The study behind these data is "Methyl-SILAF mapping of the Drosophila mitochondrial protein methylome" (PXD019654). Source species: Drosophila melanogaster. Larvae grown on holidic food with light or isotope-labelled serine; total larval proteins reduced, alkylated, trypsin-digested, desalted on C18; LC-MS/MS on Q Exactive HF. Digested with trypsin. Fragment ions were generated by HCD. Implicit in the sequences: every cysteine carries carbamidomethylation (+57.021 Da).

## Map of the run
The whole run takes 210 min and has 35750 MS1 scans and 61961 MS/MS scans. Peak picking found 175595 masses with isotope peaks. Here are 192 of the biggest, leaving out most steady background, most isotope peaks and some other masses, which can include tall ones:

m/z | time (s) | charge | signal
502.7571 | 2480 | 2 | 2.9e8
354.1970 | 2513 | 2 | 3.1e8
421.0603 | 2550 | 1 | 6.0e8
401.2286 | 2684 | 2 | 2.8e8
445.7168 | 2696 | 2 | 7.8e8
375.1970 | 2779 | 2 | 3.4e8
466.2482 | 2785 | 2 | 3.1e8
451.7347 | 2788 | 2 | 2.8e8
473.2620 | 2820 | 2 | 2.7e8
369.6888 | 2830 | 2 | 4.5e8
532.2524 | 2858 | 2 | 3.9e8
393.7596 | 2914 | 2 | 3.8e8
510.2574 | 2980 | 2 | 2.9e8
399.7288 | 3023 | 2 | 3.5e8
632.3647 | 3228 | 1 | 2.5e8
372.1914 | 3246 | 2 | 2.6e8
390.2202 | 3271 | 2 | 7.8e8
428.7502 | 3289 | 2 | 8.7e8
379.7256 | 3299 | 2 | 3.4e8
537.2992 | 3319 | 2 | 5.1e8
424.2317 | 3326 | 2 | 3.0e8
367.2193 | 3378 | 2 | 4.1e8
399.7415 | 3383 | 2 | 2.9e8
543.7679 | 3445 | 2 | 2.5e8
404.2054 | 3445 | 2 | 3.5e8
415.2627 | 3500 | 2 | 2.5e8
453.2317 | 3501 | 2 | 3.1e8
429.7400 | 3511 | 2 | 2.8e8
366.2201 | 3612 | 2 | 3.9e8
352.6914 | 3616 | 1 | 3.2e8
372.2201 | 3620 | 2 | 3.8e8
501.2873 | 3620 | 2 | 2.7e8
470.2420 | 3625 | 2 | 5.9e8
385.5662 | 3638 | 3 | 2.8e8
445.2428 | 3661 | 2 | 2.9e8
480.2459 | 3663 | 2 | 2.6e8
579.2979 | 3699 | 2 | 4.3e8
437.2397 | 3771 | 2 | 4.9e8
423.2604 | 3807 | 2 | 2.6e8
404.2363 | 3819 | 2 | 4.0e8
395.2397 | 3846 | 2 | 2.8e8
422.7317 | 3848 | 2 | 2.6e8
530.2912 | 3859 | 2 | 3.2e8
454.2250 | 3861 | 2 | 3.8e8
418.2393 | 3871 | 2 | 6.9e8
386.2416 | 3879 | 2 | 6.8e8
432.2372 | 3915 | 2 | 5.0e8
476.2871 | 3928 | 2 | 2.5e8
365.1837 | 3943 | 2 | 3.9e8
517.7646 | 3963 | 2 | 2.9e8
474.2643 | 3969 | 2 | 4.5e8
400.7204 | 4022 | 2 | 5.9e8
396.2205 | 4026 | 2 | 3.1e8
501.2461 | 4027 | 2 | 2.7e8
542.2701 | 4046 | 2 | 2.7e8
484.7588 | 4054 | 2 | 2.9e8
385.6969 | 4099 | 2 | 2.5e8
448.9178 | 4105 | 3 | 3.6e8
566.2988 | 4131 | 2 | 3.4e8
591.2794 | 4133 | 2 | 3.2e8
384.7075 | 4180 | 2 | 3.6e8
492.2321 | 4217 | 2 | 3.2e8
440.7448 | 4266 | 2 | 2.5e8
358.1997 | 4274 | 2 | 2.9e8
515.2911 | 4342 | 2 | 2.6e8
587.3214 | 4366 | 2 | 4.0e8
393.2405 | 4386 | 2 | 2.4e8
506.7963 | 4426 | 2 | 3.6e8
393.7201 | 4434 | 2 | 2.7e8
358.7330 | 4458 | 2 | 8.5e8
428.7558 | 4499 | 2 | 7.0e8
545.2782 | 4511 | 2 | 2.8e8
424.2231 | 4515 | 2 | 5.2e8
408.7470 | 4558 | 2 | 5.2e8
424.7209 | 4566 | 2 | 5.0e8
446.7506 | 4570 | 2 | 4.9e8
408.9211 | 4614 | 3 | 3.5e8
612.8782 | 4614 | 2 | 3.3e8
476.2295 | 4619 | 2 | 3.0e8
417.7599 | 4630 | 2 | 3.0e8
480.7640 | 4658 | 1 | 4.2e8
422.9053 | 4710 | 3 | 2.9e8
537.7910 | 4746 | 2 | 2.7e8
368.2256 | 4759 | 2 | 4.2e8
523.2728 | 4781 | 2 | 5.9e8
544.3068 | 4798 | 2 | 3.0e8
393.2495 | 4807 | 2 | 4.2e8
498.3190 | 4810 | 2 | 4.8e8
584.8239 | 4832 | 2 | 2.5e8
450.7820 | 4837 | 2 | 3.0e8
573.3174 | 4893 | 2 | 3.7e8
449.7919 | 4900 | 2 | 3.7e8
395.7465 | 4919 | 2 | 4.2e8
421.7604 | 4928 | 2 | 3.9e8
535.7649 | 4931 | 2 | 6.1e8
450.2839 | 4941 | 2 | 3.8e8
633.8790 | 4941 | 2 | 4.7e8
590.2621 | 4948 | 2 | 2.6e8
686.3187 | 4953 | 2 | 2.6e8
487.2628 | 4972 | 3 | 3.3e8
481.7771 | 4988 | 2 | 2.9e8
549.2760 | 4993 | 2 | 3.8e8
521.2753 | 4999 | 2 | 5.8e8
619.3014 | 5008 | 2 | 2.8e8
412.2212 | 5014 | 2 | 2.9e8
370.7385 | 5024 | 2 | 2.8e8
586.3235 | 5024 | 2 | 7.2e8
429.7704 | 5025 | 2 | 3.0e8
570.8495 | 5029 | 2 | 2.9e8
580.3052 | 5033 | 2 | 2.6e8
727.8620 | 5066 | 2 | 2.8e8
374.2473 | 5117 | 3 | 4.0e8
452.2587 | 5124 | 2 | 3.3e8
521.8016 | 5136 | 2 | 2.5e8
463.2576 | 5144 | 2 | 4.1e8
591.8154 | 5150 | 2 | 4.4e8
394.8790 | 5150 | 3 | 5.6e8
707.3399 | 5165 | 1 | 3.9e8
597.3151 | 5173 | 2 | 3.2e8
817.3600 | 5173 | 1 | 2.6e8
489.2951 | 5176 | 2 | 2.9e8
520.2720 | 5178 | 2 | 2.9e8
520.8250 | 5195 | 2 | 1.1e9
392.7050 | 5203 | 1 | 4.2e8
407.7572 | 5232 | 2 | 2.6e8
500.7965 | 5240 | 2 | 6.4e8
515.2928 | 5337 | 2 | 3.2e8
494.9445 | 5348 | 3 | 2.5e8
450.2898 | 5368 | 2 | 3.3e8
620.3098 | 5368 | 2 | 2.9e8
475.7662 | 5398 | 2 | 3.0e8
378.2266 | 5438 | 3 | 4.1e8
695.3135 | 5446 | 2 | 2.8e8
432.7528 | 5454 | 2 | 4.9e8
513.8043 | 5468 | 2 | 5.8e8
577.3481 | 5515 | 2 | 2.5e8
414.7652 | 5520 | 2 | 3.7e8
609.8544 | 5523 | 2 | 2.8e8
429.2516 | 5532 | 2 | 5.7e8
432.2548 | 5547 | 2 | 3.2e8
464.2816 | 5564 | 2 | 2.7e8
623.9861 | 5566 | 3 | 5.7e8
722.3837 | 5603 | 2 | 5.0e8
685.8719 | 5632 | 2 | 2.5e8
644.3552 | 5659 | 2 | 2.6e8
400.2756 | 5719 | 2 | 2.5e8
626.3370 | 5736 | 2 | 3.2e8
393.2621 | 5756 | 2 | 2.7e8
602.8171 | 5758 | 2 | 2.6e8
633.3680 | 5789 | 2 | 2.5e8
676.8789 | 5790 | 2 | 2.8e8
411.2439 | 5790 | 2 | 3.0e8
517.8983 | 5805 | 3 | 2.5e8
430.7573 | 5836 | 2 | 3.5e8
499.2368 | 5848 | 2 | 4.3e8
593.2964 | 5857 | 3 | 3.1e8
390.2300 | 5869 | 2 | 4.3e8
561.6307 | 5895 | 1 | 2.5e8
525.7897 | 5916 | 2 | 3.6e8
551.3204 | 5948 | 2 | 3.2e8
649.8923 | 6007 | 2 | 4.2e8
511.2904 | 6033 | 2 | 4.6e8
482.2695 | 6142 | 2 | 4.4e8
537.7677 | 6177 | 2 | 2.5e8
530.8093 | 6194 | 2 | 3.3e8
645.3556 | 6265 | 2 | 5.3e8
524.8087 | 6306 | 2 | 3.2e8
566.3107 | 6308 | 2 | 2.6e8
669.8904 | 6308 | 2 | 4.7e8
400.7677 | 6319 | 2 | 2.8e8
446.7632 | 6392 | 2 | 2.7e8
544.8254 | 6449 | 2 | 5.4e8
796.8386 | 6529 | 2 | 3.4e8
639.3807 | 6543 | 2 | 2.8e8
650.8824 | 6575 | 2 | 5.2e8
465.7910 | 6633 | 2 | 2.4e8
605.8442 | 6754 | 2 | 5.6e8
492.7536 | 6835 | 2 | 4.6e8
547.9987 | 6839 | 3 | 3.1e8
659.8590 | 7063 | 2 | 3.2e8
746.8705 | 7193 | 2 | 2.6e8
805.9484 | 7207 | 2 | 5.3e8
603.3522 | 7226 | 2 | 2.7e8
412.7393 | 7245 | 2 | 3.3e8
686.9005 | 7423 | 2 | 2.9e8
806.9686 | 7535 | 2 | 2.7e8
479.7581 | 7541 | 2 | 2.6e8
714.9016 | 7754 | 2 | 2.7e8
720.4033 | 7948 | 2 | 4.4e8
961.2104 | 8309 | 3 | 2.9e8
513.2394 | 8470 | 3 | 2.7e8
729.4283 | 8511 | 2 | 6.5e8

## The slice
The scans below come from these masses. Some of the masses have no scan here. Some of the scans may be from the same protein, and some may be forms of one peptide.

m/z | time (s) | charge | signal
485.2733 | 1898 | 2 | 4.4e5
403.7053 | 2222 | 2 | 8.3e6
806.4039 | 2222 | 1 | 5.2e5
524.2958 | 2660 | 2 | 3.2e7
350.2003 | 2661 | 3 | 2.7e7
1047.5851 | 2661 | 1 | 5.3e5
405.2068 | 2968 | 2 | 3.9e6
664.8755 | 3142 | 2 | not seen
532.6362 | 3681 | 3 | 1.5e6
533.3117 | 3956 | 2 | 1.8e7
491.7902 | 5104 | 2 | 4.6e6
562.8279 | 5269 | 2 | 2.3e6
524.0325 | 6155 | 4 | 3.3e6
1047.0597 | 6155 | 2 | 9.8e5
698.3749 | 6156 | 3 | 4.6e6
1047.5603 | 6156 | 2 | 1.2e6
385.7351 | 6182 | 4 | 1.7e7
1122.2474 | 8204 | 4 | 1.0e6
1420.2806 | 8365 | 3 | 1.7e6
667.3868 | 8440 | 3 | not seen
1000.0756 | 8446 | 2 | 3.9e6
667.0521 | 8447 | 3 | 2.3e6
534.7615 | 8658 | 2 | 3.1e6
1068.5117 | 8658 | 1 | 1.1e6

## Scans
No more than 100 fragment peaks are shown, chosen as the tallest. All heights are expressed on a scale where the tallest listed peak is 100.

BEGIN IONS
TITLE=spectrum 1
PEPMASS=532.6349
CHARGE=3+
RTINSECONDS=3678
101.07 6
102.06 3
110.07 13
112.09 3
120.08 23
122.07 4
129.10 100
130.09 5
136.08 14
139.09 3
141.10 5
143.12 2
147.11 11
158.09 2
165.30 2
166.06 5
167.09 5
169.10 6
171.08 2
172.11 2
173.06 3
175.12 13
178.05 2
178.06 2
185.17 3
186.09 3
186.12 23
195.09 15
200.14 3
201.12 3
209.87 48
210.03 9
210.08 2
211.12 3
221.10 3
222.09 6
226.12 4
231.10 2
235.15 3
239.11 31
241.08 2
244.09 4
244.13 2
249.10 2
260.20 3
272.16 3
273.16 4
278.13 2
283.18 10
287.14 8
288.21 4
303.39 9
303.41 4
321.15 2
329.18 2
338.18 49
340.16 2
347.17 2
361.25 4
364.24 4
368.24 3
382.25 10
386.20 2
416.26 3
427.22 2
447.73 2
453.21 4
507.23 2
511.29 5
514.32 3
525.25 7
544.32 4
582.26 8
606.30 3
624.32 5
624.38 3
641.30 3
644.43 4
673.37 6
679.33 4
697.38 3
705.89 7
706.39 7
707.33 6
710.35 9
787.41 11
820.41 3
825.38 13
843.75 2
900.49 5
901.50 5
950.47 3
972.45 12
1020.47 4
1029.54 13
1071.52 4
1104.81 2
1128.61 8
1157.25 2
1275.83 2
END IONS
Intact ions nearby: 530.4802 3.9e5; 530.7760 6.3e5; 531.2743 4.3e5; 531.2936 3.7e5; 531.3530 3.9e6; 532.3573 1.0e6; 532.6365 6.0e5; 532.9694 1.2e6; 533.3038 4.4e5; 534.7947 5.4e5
First choice: GKPGKVEINEQQLR (prob. 0.99)
Matched peaks:
y1: 175.12
y2: 288.21
y3: 416.26
y4: 544.32
y5: 673.37
y6: 787.41
y7: 900.49
y8: 1029.54
y9: 1128.61
y12(2+): 705.89
b2: 186.12
b3: 283.18
y1-17: 158.09
y12-17(2+): 697.38
b2-17: 169.10
Imm-Q: 101.07
Imm-E: 102.06
Imm-R-17: 112.09
y12(2+)+i: 706.39
y7+i: 901.50

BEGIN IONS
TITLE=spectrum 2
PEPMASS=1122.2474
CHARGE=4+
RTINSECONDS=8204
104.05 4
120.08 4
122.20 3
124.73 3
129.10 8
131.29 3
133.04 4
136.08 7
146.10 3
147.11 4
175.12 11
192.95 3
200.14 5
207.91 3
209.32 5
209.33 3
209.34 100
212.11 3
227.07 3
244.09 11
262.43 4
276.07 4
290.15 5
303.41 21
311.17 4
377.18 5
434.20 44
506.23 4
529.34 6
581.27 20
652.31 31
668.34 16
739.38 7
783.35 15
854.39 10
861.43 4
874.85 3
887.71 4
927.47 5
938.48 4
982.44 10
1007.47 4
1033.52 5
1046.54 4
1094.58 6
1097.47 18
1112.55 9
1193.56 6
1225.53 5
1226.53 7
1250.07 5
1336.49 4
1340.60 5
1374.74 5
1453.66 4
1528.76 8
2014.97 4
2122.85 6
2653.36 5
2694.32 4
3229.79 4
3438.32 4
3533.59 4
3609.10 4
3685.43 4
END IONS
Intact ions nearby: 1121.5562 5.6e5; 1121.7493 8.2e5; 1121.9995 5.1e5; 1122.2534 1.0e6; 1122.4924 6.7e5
First choice: AREGVMEFLLMNHPLDCPICDQGGECDLQDQAMAFGSDR picked at isotope +3 (prob. 0.90)
Matched peaks:
y1: 175.12
y2: 290.15
y3: 377.18
y4: 434.20
y5: 581.27
y6: 652.31
y7: 783.35
y8: 854.39
y9: 982.44
y10: 1097.47
y11: 1225.53
y13: 1453.66
b9: 1033.52
b13: 1528.76
b16(2+): 927.47
b17(2+): 1007.47
b19(2+): 1112.55
b21(2+): 1250.07
b15-17(2+): 861.43
int(DQ): 244.09
int(DC): 276.07
Imm-M: 104.05
Imm-F: 120.08
Imm-C(cam): 133.04
y11+i: 1226.53

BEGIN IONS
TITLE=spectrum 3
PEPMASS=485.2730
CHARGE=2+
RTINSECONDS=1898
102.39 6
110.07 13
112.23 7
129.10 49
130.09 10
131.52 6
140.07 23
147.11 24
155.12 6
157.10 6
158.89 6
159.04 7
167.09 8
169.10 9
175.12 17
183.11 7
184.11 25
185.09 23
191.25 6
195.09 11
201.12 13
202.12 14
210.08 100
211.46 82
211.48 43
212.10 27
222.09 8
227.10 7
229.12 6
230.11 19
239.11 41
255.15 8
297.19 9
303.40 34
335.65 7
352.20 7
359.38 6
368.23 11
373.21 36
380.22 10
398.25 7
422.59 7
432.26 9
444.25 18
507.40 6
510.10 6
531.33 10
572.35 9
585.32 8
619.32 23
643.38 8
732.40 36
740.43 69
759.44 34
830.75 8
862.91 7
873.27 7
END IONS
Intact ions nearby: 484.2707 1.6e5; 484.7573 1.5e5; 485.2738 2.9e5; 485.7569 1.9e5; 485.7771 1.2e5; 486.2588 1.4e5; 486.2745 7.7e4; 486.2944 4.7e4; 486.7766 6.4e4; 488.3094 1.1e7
First choice: QTPAKAPEK (prob. 0.99)
Matched peaks:
y1: 147.11
y3: 373.21
y4: 444.25
y5: 572.35
y6: 643.38
y7: 740.43
b2: 230.11
y1-18: 129.10
y1-17: 130.09
b2-18: 212.10
a2: 202.12
int(PAK): 297.19
int(PAKA): 368.23

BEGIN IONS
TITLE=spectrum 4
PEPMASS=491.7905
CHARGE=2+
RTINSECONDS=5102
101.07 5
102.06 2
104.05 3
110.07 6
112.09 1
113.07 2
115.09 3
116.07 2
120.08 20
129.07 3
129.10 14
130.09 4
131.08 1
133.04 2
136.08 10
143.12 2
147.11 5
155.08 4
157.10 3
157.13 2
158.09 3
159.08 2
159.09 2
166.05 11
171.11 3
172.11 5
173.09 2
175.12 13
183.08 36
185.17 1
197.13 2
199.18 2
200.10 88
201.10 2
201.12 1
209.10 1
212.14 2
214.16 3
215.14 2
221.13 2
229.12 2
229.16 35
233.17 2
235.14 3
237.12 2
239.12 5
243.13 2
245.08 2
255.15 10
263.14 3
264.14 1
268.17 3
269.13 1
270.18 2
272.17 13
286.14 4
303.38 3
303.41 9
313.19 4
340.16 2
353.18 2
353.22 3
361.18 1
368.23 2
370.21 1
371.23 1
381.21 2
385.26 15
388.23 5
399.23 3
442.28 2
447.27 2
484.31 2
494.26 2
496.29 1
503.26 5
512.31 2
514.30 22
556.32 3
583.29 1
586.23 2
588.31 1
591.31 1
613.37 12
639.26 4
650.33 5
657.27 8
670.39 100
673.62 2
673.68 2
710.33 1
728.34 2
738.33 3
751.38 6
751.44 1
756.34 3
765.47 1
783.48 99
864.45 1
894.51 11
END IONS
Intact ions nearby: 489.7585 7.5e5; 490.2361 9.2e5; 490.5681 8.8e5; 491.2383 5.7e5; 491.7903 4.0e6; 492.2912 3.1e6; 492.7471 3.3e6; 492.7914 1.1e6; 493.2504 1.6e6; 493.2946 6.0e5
First choice: AQIGVEIPR (prob. 0.99)
Matched peaks:
y1: 175.12
y2: 272.17
y3: 385.26
y4: 514.30
y5: 613.37
y6: 670.39
y7: 783.48
b2: 200.10
b3: 313.19
b4: 370.21
y1-17: 158.09
y2-17: 255.15
y3-17: 368.23
y4-18: 496.29
y7-18: 765.47
y8-17: 894.51
y8-18(2+): 447.27
b2-17: 183.08
b4-17: 353.18
a2: 172.11
int(GV-28): 129.10
int(IG-28): 143.12
int(GV): 157.10
int(IG): 171.11
int(VE-28): 201.12
int(EI-28): 215.14
int(VE): 229.12
int(EI): 243.13
int(IGV): 270.18
int(GVE): 286.14
int(IGVE): 399.23
Imm-Q: 101.07
Imm-E: 102.06
Imm-R-17: 112.09

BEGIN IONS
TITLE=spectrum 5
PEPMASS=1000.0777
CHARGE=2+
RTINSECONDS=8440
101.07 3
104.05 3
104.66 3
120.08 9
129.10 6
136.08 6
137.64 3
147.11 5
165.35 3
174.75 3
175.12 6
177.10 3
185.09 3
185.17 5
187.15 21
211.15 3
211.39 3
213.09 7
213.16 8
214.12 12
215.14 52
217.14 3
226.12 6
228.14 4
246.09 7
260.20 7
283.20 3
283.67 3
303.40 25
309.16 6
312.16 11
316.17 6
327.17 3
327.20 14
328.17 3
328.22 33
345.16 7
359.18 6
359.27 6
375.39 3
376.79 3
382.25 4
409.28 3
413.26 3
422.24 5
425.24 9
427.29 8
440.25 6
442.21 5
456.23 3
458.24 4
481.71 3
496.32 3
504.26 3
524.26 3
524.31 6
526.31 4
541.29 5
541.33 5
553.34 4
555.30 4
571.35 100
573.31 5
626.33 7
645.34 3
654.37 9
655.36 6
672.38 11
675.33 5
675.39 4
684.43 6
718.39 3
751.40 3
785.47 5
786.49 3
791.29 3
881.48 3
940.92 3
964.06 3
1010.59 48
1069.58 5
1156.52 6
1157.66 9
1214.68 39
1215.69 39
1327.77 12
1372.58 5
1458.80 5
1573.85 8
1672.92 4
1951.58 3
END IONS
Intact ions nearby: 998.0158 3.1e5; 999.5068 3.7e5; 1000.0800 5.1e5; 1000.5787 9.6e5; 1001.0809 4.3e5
First choice: TIIVNMIGFPQTIPDVLK (prob. 0.99)
Matched peaks:
y1: 147.11
y2: 260.20
y3: 359.27
y5: 571.35
y6: 684.43
y7: 785.47
y9: 1010.59
y10: 1157.66
y12: 1327.77
y13: 1458.80
b2: 215.14
b3: 328.22
b4: 427.29
b5: 541.33
b6: 672.38
y1-18: 129.10
y5-18: 553.34
b4-18: 409.28
b5-17: 524.31
b6-18: 654.37
b6-17: 655.36
b10-17: 1069.58
a2: 187.15
int(PD-28): 185.09
int(IV-28): 185.17
int(IP): 211.15
int(PD): 213.09
int(IV): 213.16
int(VN): 214.12
int(PQ): 226.12
int(NM): 246.09
int(PQT-18): 309.16
int(PDV): 312.16
int(PQT): 327.17
int(IVN): 327.20
int(VNM): 345.16
int(NMI): 359.18
int(IPDV): 425.24
int(PQTI): 440.25
int(IVNM): 458.24
Imm-Q: 101.07
Imm-M: 104.05
Imm-F: 120.08

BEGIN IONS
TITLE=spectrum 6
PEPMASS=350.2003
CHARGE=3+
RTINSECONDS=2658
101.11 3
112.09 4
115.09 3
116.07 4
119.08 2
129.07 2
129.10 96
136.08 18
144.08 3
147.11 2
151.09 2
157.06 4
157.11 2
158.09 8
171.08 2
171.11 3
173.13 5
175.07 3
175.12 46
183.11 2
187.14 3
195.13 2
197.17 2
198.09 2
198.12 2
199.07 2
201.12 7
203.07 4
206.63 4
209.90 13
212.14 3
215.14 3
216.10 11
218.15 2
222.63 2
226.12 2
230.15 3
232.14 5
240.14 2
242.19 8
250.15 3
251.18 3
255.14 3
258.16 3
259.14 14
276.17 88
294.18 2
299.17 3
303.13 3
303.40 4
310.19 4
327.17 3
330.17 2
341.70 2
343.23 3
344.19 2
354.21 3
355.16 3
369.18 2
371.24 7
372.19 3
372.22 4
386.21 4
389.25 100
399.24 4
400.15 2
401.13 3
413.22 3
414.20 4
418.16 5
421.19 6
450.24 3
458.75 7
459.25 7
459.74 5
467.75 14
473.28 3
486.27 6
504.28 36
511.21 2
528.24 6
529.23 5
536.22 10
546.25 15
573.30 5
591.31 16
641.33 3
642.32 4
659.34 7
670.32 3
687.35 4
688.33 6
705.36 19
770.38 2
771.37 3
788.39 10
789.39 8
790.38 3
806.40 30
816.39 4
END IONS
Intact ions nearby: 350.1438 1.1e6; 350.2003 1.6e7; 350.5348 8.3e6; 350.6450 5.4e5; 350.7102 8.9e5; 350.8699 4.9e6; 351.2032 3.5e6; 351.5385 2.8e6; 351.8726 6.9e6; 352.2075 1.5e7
First choice: IKTNSDLTR picked at isotope +1 (prob. 0.99)
Matched peaks:
y1: 175.12
y2: 276.17
y3: 389.25
y3(2+): 195.13
y4: 504.28
y5: 591.31
y6: 705.36
y7: 806.40
y8(2+): 467.75
b2: 242.19
b3: 343.23
b6: 659.34
b6(2+): 330.17
y1-18: 157.11
y1-17: 158.09
y2-18: 258.16
y2-17: 259.14
y3-18: 371.24
y3-17: 372.22
y4-18: 486.27
y5-18: 573.30
y6-18: 687.35
y6-17: 688.33
y7-18: 788.39
y8-18(2+): 458.75
b6-18: 641.33
b6-17: 642.32
precursor-17(3+): 344.19
int(SD-28): 175.07
int(LT-28): 187.14
int(TN-18): 198.09
int(SD): 203.07
int(KT-18): 212.14
int(LT): 215.14
int(TN): 216.10
int(KT): 230.15
int(TNS): 303.13
int(TNSD): 418.16
Imm-K: 101.11
Imm-R-17: 112.09
y8-18(2+)+i: 459.25

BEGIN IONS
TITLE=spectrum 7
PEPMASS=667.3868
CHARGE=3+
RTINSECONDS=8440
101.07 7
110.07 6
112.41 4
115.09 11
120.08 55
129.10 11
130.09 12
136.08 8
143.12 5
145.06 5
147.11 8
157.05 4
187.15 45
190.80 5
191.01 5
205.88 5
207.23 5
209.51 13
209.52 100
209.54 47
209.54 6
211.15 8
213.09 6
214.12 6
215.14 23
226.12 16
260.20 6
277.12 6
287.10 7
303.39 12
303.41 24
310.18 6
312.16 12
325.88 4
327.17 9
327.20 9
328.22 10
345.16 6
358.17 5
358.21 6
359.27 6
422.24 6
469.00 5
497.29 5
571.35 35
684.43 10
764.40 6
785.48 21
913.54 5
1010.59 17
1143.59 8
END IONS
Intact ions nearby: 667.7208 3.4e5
First choice: TIIVNMIGFPQTIPDVLK picked at isotope +1 (prob. 0.98)
Matched peaks:
y1: 147.11
y2: 260.20
y3: 359.27
y5: 571.35
y6: 684.43
y7: 785.48
y8: 913.54
y9: 1010.59
b2: 215.14
b3: 328.22
y1-18: 129.10
y1-17: 130.09
a2: 187.15
int(PDV): 312.16
int(PQT): 327.17
int(IVN): 327.20
int(VNM): 345.16
Imm-Q: 101.07
Imm-F: 120.08

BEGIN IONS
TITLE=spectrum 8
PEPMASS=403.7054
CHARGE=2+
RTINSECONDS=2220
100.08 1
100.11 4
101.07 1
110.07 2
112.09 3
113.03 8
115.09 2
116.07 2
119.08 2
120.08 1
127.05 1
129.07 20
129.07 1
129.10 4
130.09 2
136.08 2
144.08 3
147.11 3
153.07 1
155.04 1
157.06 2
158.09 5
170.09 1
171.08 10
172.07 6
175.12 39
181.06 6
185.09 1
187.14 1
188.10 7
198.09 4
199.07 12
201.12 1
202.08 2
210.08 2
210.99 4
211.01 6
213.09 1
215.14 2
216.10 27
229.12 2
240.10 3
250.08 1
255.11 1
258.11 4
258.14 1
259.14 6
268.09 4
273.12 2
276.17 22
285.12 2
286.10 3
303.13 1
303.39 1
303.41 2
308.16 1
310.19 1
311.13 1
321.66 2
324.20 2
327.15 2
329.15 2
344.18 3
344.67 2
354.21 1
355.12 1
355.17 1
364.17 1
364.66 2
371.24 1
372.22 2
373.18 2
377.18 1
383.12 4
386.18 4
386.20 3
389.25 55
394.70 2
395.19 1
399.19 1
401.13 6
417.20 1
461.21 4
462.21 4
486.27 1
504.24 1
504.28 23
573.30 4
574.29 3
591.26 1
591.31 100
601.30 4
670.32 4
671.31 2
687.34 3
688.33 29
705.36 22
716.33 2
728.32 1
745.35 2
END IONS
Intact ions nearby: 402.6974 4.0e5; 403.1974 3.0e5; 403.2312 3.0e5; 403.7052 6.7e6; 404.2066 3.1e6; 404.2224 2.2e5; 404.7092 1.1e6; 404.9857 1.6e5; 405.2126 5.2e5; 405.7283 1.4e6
First choice: TNSDLTR (prob. 0.99)
Matched peaks:
y1: 175.12
y2: 276.17
y3: 389.25
y4: 504.28
y5: 591.31
y6: 705.36
b2: 216.10
b3: 303.13
y1-17: 158.09
y2-17: 259.14
y3-18: 371.24
y3-17: 372.22
y4-18: 486.27
y5-18: 573.30
y6-18: 687.34
y6-17: 688.33
y6-18(2+): 344.18
y6-17(2+): 344.67
b2-18: 198.09
b2-17: 199.07
b3-18: 285.12
b3-17: 286.10
b4-17: 401.13
a2: 188.10
precursor-18(2+): 394.70
precursor-17(2+): 395.19
int(LT-28): 187.14
int(DL-28): 201.12
int(NS): 202.08
int(LT): 215.14
int(DL): 229.12
int(SDLT): 417.20
Imm-R-17: 112.09

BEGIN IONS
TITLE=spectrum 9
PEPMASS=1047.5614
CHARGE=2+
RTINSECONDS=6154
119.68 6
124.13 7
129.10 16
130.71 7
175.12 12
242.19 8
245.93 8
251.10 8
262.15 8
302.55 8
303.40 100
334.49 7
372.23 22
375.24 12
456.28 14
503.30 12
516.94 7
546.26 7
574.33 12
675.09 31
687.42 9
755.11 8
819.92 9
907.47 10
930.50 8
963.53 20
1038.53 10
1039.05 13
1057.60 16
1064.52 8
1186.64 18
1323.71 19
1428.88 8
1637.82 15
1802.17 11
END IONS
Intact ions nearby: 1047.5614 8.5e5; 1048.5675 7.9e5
First choice: IKVDGQEHELQELAQISR picked at isotope +1 (prob. 0.99)
Matched peaks:
y1: 175.12
y2: 262.15
y3: 375.24
y4: 503.30
y5: 574.33
y6: 687.42
y9: 1057.60
y10: 1186.64
y11: 1323.71
y14: 1637.82
b2: 242.19
b4: 456.28
b8: 907.47
precursor-17(2+): 1038.53

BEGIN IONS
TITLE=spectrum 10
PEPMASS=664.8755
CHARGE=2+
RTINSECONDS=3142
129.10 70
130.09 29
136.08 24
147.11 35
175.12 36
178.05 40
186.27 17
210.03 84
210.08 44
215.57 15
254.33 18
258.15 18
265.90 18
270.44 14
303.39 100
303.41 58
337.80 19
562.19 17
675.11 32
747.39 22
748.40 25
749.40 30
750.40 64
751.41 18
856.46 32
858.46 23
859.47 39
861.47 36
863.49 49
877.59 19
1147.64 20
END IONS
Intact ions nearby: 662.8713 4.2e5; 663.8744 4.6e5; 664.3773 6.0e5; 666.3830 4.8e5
First choice: unassigned

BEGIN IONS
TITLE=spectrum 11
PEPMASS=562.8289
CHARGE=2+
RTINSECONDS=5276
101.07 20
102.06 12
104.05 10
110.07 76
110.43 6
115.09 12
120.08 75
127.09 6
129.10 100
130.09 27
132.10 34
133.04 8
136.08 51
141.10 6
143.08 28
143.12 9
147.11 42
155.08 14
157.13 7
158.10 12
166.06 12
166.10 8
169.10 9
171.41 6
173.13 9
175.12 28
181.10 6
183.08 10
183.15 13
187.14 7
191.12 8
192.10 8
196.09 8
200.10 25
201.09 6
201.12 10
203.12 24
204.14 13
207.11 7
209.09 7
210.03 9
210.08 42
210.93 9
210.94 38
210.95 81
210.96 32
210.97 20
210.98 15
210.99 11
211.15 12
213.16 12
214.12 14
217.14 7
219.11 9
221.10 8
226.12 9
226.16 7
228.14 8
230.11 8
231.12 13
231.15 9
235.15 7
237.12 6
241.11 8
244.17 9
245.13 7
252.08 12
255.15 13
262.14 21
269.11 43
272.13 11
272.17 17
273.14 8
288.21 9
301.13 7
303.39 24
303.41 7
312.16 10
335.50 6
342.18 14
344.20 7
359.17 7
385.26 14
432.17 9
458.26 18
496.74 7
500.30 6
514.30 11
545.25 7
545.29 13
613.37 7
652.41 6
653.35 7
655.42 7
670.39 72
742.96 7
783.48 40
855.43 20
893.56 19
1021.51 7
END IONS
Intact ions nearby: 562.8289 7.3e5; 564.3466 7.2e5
Relative to scan 4, the neutral mass is about 142.08 Da heavier. Shared peaks include that scan's y1, y2, y3, y4, y5, y6 and y7. Shifted by that mass: that scan's b2 to 342.18 (b4 here).
First choice: AAAQIGVEIPR (prob. 0.99)
Matched peaks:
y1: 175.12
y2: 272.17
y3: 385.26
y4: 514.30
y5: 613.37
y6: 670.39
y7: 783.48
b2: 143.08
b3: 214.12
b4: 342.18
y2-17: 255.15
a2: 115.09
Imm-Q: 101.07
Imm-E: 102.06

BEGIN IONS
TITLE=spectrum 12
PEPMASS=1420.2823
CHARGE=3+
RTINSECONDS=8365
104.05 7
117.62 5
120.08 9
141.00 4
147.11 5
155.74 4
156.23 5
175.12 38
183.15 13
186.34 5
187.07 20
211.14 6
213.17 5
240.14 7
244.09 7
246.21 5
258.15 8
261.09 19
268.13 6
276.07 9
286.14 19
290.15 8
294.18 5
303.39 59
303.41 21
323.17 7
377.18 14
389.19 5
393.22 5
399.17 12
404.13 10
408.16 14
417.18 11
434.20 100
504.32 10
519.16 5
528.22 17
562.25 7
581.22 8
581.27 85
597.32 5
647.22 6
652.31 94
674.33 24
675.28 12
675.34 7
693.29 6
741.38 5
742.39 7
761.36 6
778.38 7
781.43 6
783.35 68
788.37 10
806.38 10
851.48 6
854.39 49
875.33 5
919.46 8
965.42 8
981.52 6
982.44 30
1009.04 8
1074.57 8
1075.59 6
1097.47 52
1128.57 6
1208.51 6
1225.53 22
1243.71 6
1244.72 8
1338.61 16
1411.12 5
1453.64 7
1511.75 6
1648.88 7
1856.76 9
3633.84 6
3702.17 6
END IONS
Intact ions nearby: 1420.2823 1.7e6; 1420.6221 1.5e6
First choice: EGVMEFLLMNHPLDCPICDQGGECDLQDQAMAFGSDR picked at isotope +3 (prob. 0.95)
Matched peaks:
y1: 175.12
y2: 290.15
y3: 377.18
y4: 434.20
y5: 581.27
y6: 652.31
y7: 783.35
y8: 854.39
y9: 982.44
y10: 1097.47
y11: 1225.53
y12: 1338.61
y13: 1453.64
y17: 1856.76
b2: 187.07
b3: 286.14
b4: 417.18
b6: 693.29
b7: 806.38
b8: 919.46
b13: 1511.75
y9-17: 965.42
y11-17: 1208.51
b3-18: 268.13
b4-18: 399.17
b5-18: 528.22
b6-18: 675.28
b7-18: 788.37
a3: 258.15
a4: 389.19
a7: 778.38
int(PL-28): 183.15
int(PL): 211.14
int(DQ): 244.09
int(ME): 261.09
int(DC): 276.07
int(CDQ): 404.13
int(MEF): 408.16
Imm-M: 104.05
Imm-F: 120.08

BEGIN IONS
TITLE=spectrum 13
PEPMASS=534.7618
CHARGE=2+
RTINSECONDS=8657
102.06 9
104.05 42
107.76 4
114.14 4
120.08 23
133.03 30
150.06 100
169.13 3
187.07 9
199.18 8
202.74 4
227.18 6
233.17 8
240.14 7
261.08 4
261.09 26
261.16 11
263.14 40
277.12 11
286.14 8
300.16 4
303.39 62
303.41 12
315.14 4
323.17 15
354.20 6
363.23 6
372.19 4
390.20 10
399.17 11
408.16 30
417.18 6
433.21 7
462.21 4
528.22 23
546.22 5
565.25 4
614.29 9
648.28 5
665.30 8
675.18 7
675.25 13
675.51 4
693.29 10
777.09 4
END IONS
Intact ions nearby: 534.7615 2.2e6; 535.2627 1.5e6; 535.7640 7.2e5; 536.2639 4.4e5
First choice: EGVMEFLLM (prob. 0.99)
Matched peaks:
y1: 150.06
y2: 263.14
b2: 187.07
b3: 286.14
b4: 417.18
b5: 546.22
b6: 693.29
b4-18: 399.17
b5-18: 528.22
a1: 102.06
a6: 665.30
int(LL-28): 199.18
int(LL): 227.18
int(FL-28): 233.17
int(ME): 261.09
int(FL): 261.16
int(EF): 277.12
int(EFL-18): 372.19
int(EFL): 390.20
int(MEF): 408.16
Imm-M: 104.05
Imm-F: 120.08

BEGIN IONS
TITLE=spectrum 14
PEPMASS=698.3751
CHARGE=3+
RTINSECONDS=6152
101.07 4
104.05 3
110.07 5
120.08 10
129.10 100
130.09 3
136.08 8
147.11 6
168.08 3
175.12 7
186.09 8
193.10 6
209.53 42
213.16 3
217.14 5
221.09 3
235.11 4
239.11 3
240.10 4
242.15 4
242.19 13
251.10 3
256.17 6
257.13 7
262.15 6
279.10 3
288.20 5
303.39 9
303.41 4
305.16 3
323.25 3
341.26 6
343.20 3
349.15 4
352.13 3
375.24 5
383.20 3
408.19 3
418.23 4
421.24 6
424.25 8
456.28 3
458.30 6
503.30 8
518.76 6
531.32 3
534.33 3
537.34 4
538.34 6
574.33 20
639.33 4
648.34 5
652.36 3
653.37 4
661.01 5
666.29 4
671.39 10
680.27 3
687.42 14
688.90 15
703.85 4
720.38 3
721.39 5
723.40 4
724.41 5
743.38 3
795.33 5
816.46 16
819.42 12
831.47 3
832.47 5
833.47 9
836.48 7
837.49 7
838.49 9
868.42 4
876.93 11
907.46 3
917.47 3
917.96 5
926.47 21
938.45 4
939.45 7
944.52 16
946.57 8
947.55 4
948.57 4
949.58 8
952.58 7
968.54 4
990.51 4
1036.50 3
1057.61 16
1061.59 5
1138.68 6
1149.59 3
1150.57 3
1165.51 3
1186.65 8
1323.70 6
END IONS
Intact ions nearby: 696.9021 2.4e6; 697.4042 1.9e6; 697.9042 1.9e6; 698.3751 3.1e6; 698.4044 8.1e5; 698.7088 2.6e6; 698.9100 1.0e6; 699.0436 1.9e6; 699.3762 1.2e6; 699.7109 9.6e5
First choice: IKVDGQEHELQELAQISR (prob. 0.99)
Matched peaks:
y1: 175.12
y2: 262.15
y3: 375.24
y4: 503.30
y5: 574.33
y6: 687.42
y7: 816.46
y8: 944.52
y9: 1057.61
y10: 1186.65
y11: 1323.70
y14(2+): 819.42
y15(2+): 876.93
y16(2+): 926.47
y17(2+): 990.51
b2: 242.19
b3: 341.26
b4: 456.28
b8: 907.46
b9(2+): 518.76
b10: 1149.59
b11(2+): 639.33
b12(2+): 703.85
y15-17(2+): 868.42
y16-18(2+): 917.47
y16-17(2+): 917.96
b3-18: 323.25
int(KVD): 343.20
Imm-Q: 101.07
Imm-H: 110.07

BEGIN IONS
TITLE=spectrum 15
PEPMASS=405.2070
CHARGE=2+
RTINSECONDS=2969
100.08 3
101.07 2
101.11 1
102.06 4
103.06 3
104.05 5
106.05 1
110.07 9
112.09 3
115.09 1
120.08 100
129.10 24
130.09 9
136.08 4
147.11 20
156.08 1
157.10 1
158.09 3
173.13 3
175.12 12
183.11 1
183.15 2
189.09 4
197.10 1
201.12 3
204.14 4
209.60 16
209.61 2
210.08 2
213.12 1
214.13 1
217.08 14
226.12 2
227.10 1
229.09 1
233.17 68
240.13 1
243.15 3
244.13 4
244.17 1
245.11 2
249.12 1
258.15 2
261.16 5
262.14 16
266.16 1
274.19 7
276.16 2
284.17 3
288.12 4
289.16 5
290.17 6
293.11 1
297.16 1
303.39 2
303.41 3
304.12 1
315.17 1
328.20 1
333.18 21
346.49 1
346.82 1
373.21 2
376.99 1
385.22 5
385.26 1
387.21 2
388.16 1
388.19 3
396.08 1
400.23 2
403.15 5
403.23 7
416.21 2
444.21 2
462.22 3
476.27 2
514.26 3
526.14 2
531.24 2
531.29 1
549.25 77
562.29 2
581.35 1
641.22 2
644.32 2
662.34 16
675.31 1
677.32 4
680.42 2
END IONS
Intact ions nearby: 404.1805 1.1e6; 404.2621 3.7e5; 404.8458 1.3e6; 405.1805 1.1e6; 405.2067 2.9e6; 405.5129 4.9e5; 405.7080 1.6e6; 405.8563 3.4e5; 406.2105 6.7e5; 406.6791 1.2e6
First choice: FISEADK (prob. 0.95)
Matched peaks:
y1: 147.11
y2: 262.14
y3: 333.18
y4: 462.22
y5: 549.25
y6: 662.34
b2: 261.16
y1-18: 129.10
y1-17: 130.09
y2-18: 244.13
y2-17: 245.11
y3-18: 315.17
y4-18: 444.21
y5-18: 531.24
y6-18: 644.32
a2: 233.17
int(IS-28): 173.13
int(IS-18): 183.11
int(SE-28): 189.09
int(IS): 201.12
int(SE): 217.08
int(SEA): 288.12
int(SEAD): 403.15
Imm-K: 101.11
Imm-E: 102.06
Imm-F: 120.08

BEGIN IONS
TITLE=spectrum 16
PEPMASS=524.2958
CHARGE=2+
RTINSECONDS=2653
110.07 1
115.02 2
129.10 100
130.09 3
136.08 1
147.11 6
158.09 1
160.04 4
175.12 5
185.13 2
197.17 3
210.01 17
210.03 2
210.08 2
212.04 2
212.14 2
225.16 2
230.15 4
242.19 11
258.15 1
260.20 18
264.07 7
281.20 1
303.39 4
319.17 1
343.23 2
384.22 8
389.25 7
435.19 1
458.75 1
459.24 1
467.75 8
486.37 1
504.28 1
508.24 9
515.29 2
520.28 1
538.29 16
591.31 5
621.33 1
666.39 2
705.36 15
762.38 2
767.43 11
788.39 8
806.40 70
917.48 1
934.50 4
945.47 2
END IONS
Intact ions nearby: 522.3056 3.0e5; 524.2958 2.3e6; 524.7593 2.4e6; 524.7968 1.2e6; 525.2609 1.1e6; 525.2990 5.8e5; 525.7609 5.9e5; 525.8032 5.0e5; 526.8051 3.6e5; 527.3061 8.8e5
Relative to scan 8, the neutral mass is about 241.18 Da heavier. Recurring here: scan 8's y1, y3, y4, y5 and y6.
First choice: IKTNSDLTR (prob. 0.99)
Matched peaks:
y1: 175.12
y3: 389.25
y4: 504.28
y5: 591.31
y6: 705.36
y7: 806.40
y8: 934.50
y8(2+): 467.75
b2: 242.19
b3: 343.23
y1-17: 158.09
y7-18: 788.39
y8-17: 917.48
y8-18(2+): 458.75
y8-17(2+): 459.24
b2-17: 225.16
precursor-18(2+): 515.29

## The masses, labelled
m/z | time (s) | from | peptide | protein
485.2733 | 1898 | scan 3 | QTPAKAPEK | ND-75
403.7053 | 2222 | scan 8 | TNSDLTR | ND-75
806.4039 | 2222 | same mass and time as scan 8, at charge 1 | TNSDLTR | ND-75
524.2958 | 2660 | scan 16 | IKTNSDLTR | ND-75
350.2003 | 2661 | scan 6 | IKTNSDLTR picked at isotope +1 | ND-75
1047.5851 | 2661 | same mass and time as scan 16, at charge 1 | IKTNSDLTR | ND-75
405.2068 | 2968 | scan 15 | FISEADK | mRRF1
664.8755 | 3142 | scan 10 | unknown | -
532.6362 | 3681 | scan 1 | GKPGKVEINEQQLR | mRRF1
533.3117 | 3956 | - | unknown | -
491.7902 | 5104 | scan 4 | AQIGVEIPR | ND-75
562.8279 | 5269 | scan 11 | AAAQIGVEIPR | ND-75
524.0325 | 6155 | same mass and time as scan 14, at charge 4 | IKVDGQEHELQELAQISR | mRRF1
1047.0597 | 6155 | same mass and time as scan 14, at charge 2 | IKVDGQEHELQELAQISR | mRRF1
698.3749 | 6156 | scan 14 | IKVDGQEHELQELAQISR | mRRF1
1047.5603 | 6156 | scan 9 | IKVDGQEHELQELAQISR picked at isotope +1 | mRRF1
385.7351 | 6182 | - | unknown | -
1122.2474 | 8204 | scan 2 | AREGVMEFLLMNHPLDCPICDQGGECDLQDQAMAFGSDR picked at isotope +3 | ND-75
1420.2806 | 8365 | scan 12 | EGVMEFLLMNHPLDCPICDQGGECDLQDQAMAFGSDR picked at isotope +3 | ND-75
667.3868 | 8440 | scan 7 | TIIVNMIGFPQTIPDVLK picked at isotope +1 | mRRF1
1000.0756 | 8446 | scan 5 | TIIVNMIGFPQTIPDVLK | mRRF1
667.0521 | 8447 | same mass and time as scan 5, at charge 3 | TIIVNMIGFPQTIPDVLK | mRRF1
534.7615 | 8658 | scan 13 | EGVMEFLLM | ND-75
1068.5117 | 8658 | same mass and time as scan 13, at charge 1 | EGVMEFLLM | ND-75

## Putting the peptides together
- Scans 1, 5, 7, 9, 14 and 15: 4 peptides of Ribosome-recycling factor, mitochondrial (mRRF1, Q8T0M6). These scans cover residues 59-72, 113-130, 135-152 and 236-242 of its 254 residues.
- Scans 2, 3, 4, 6, 8, 11, 12, 13 and 16: 8 peptides of NADH-ubiquinone oxidoreductase 75 kDa subunit, mitochondrial (ND-75, Q94511). These scans cover residues 33-41, 62-72, 112-120 and 122-160 of its 731 residues.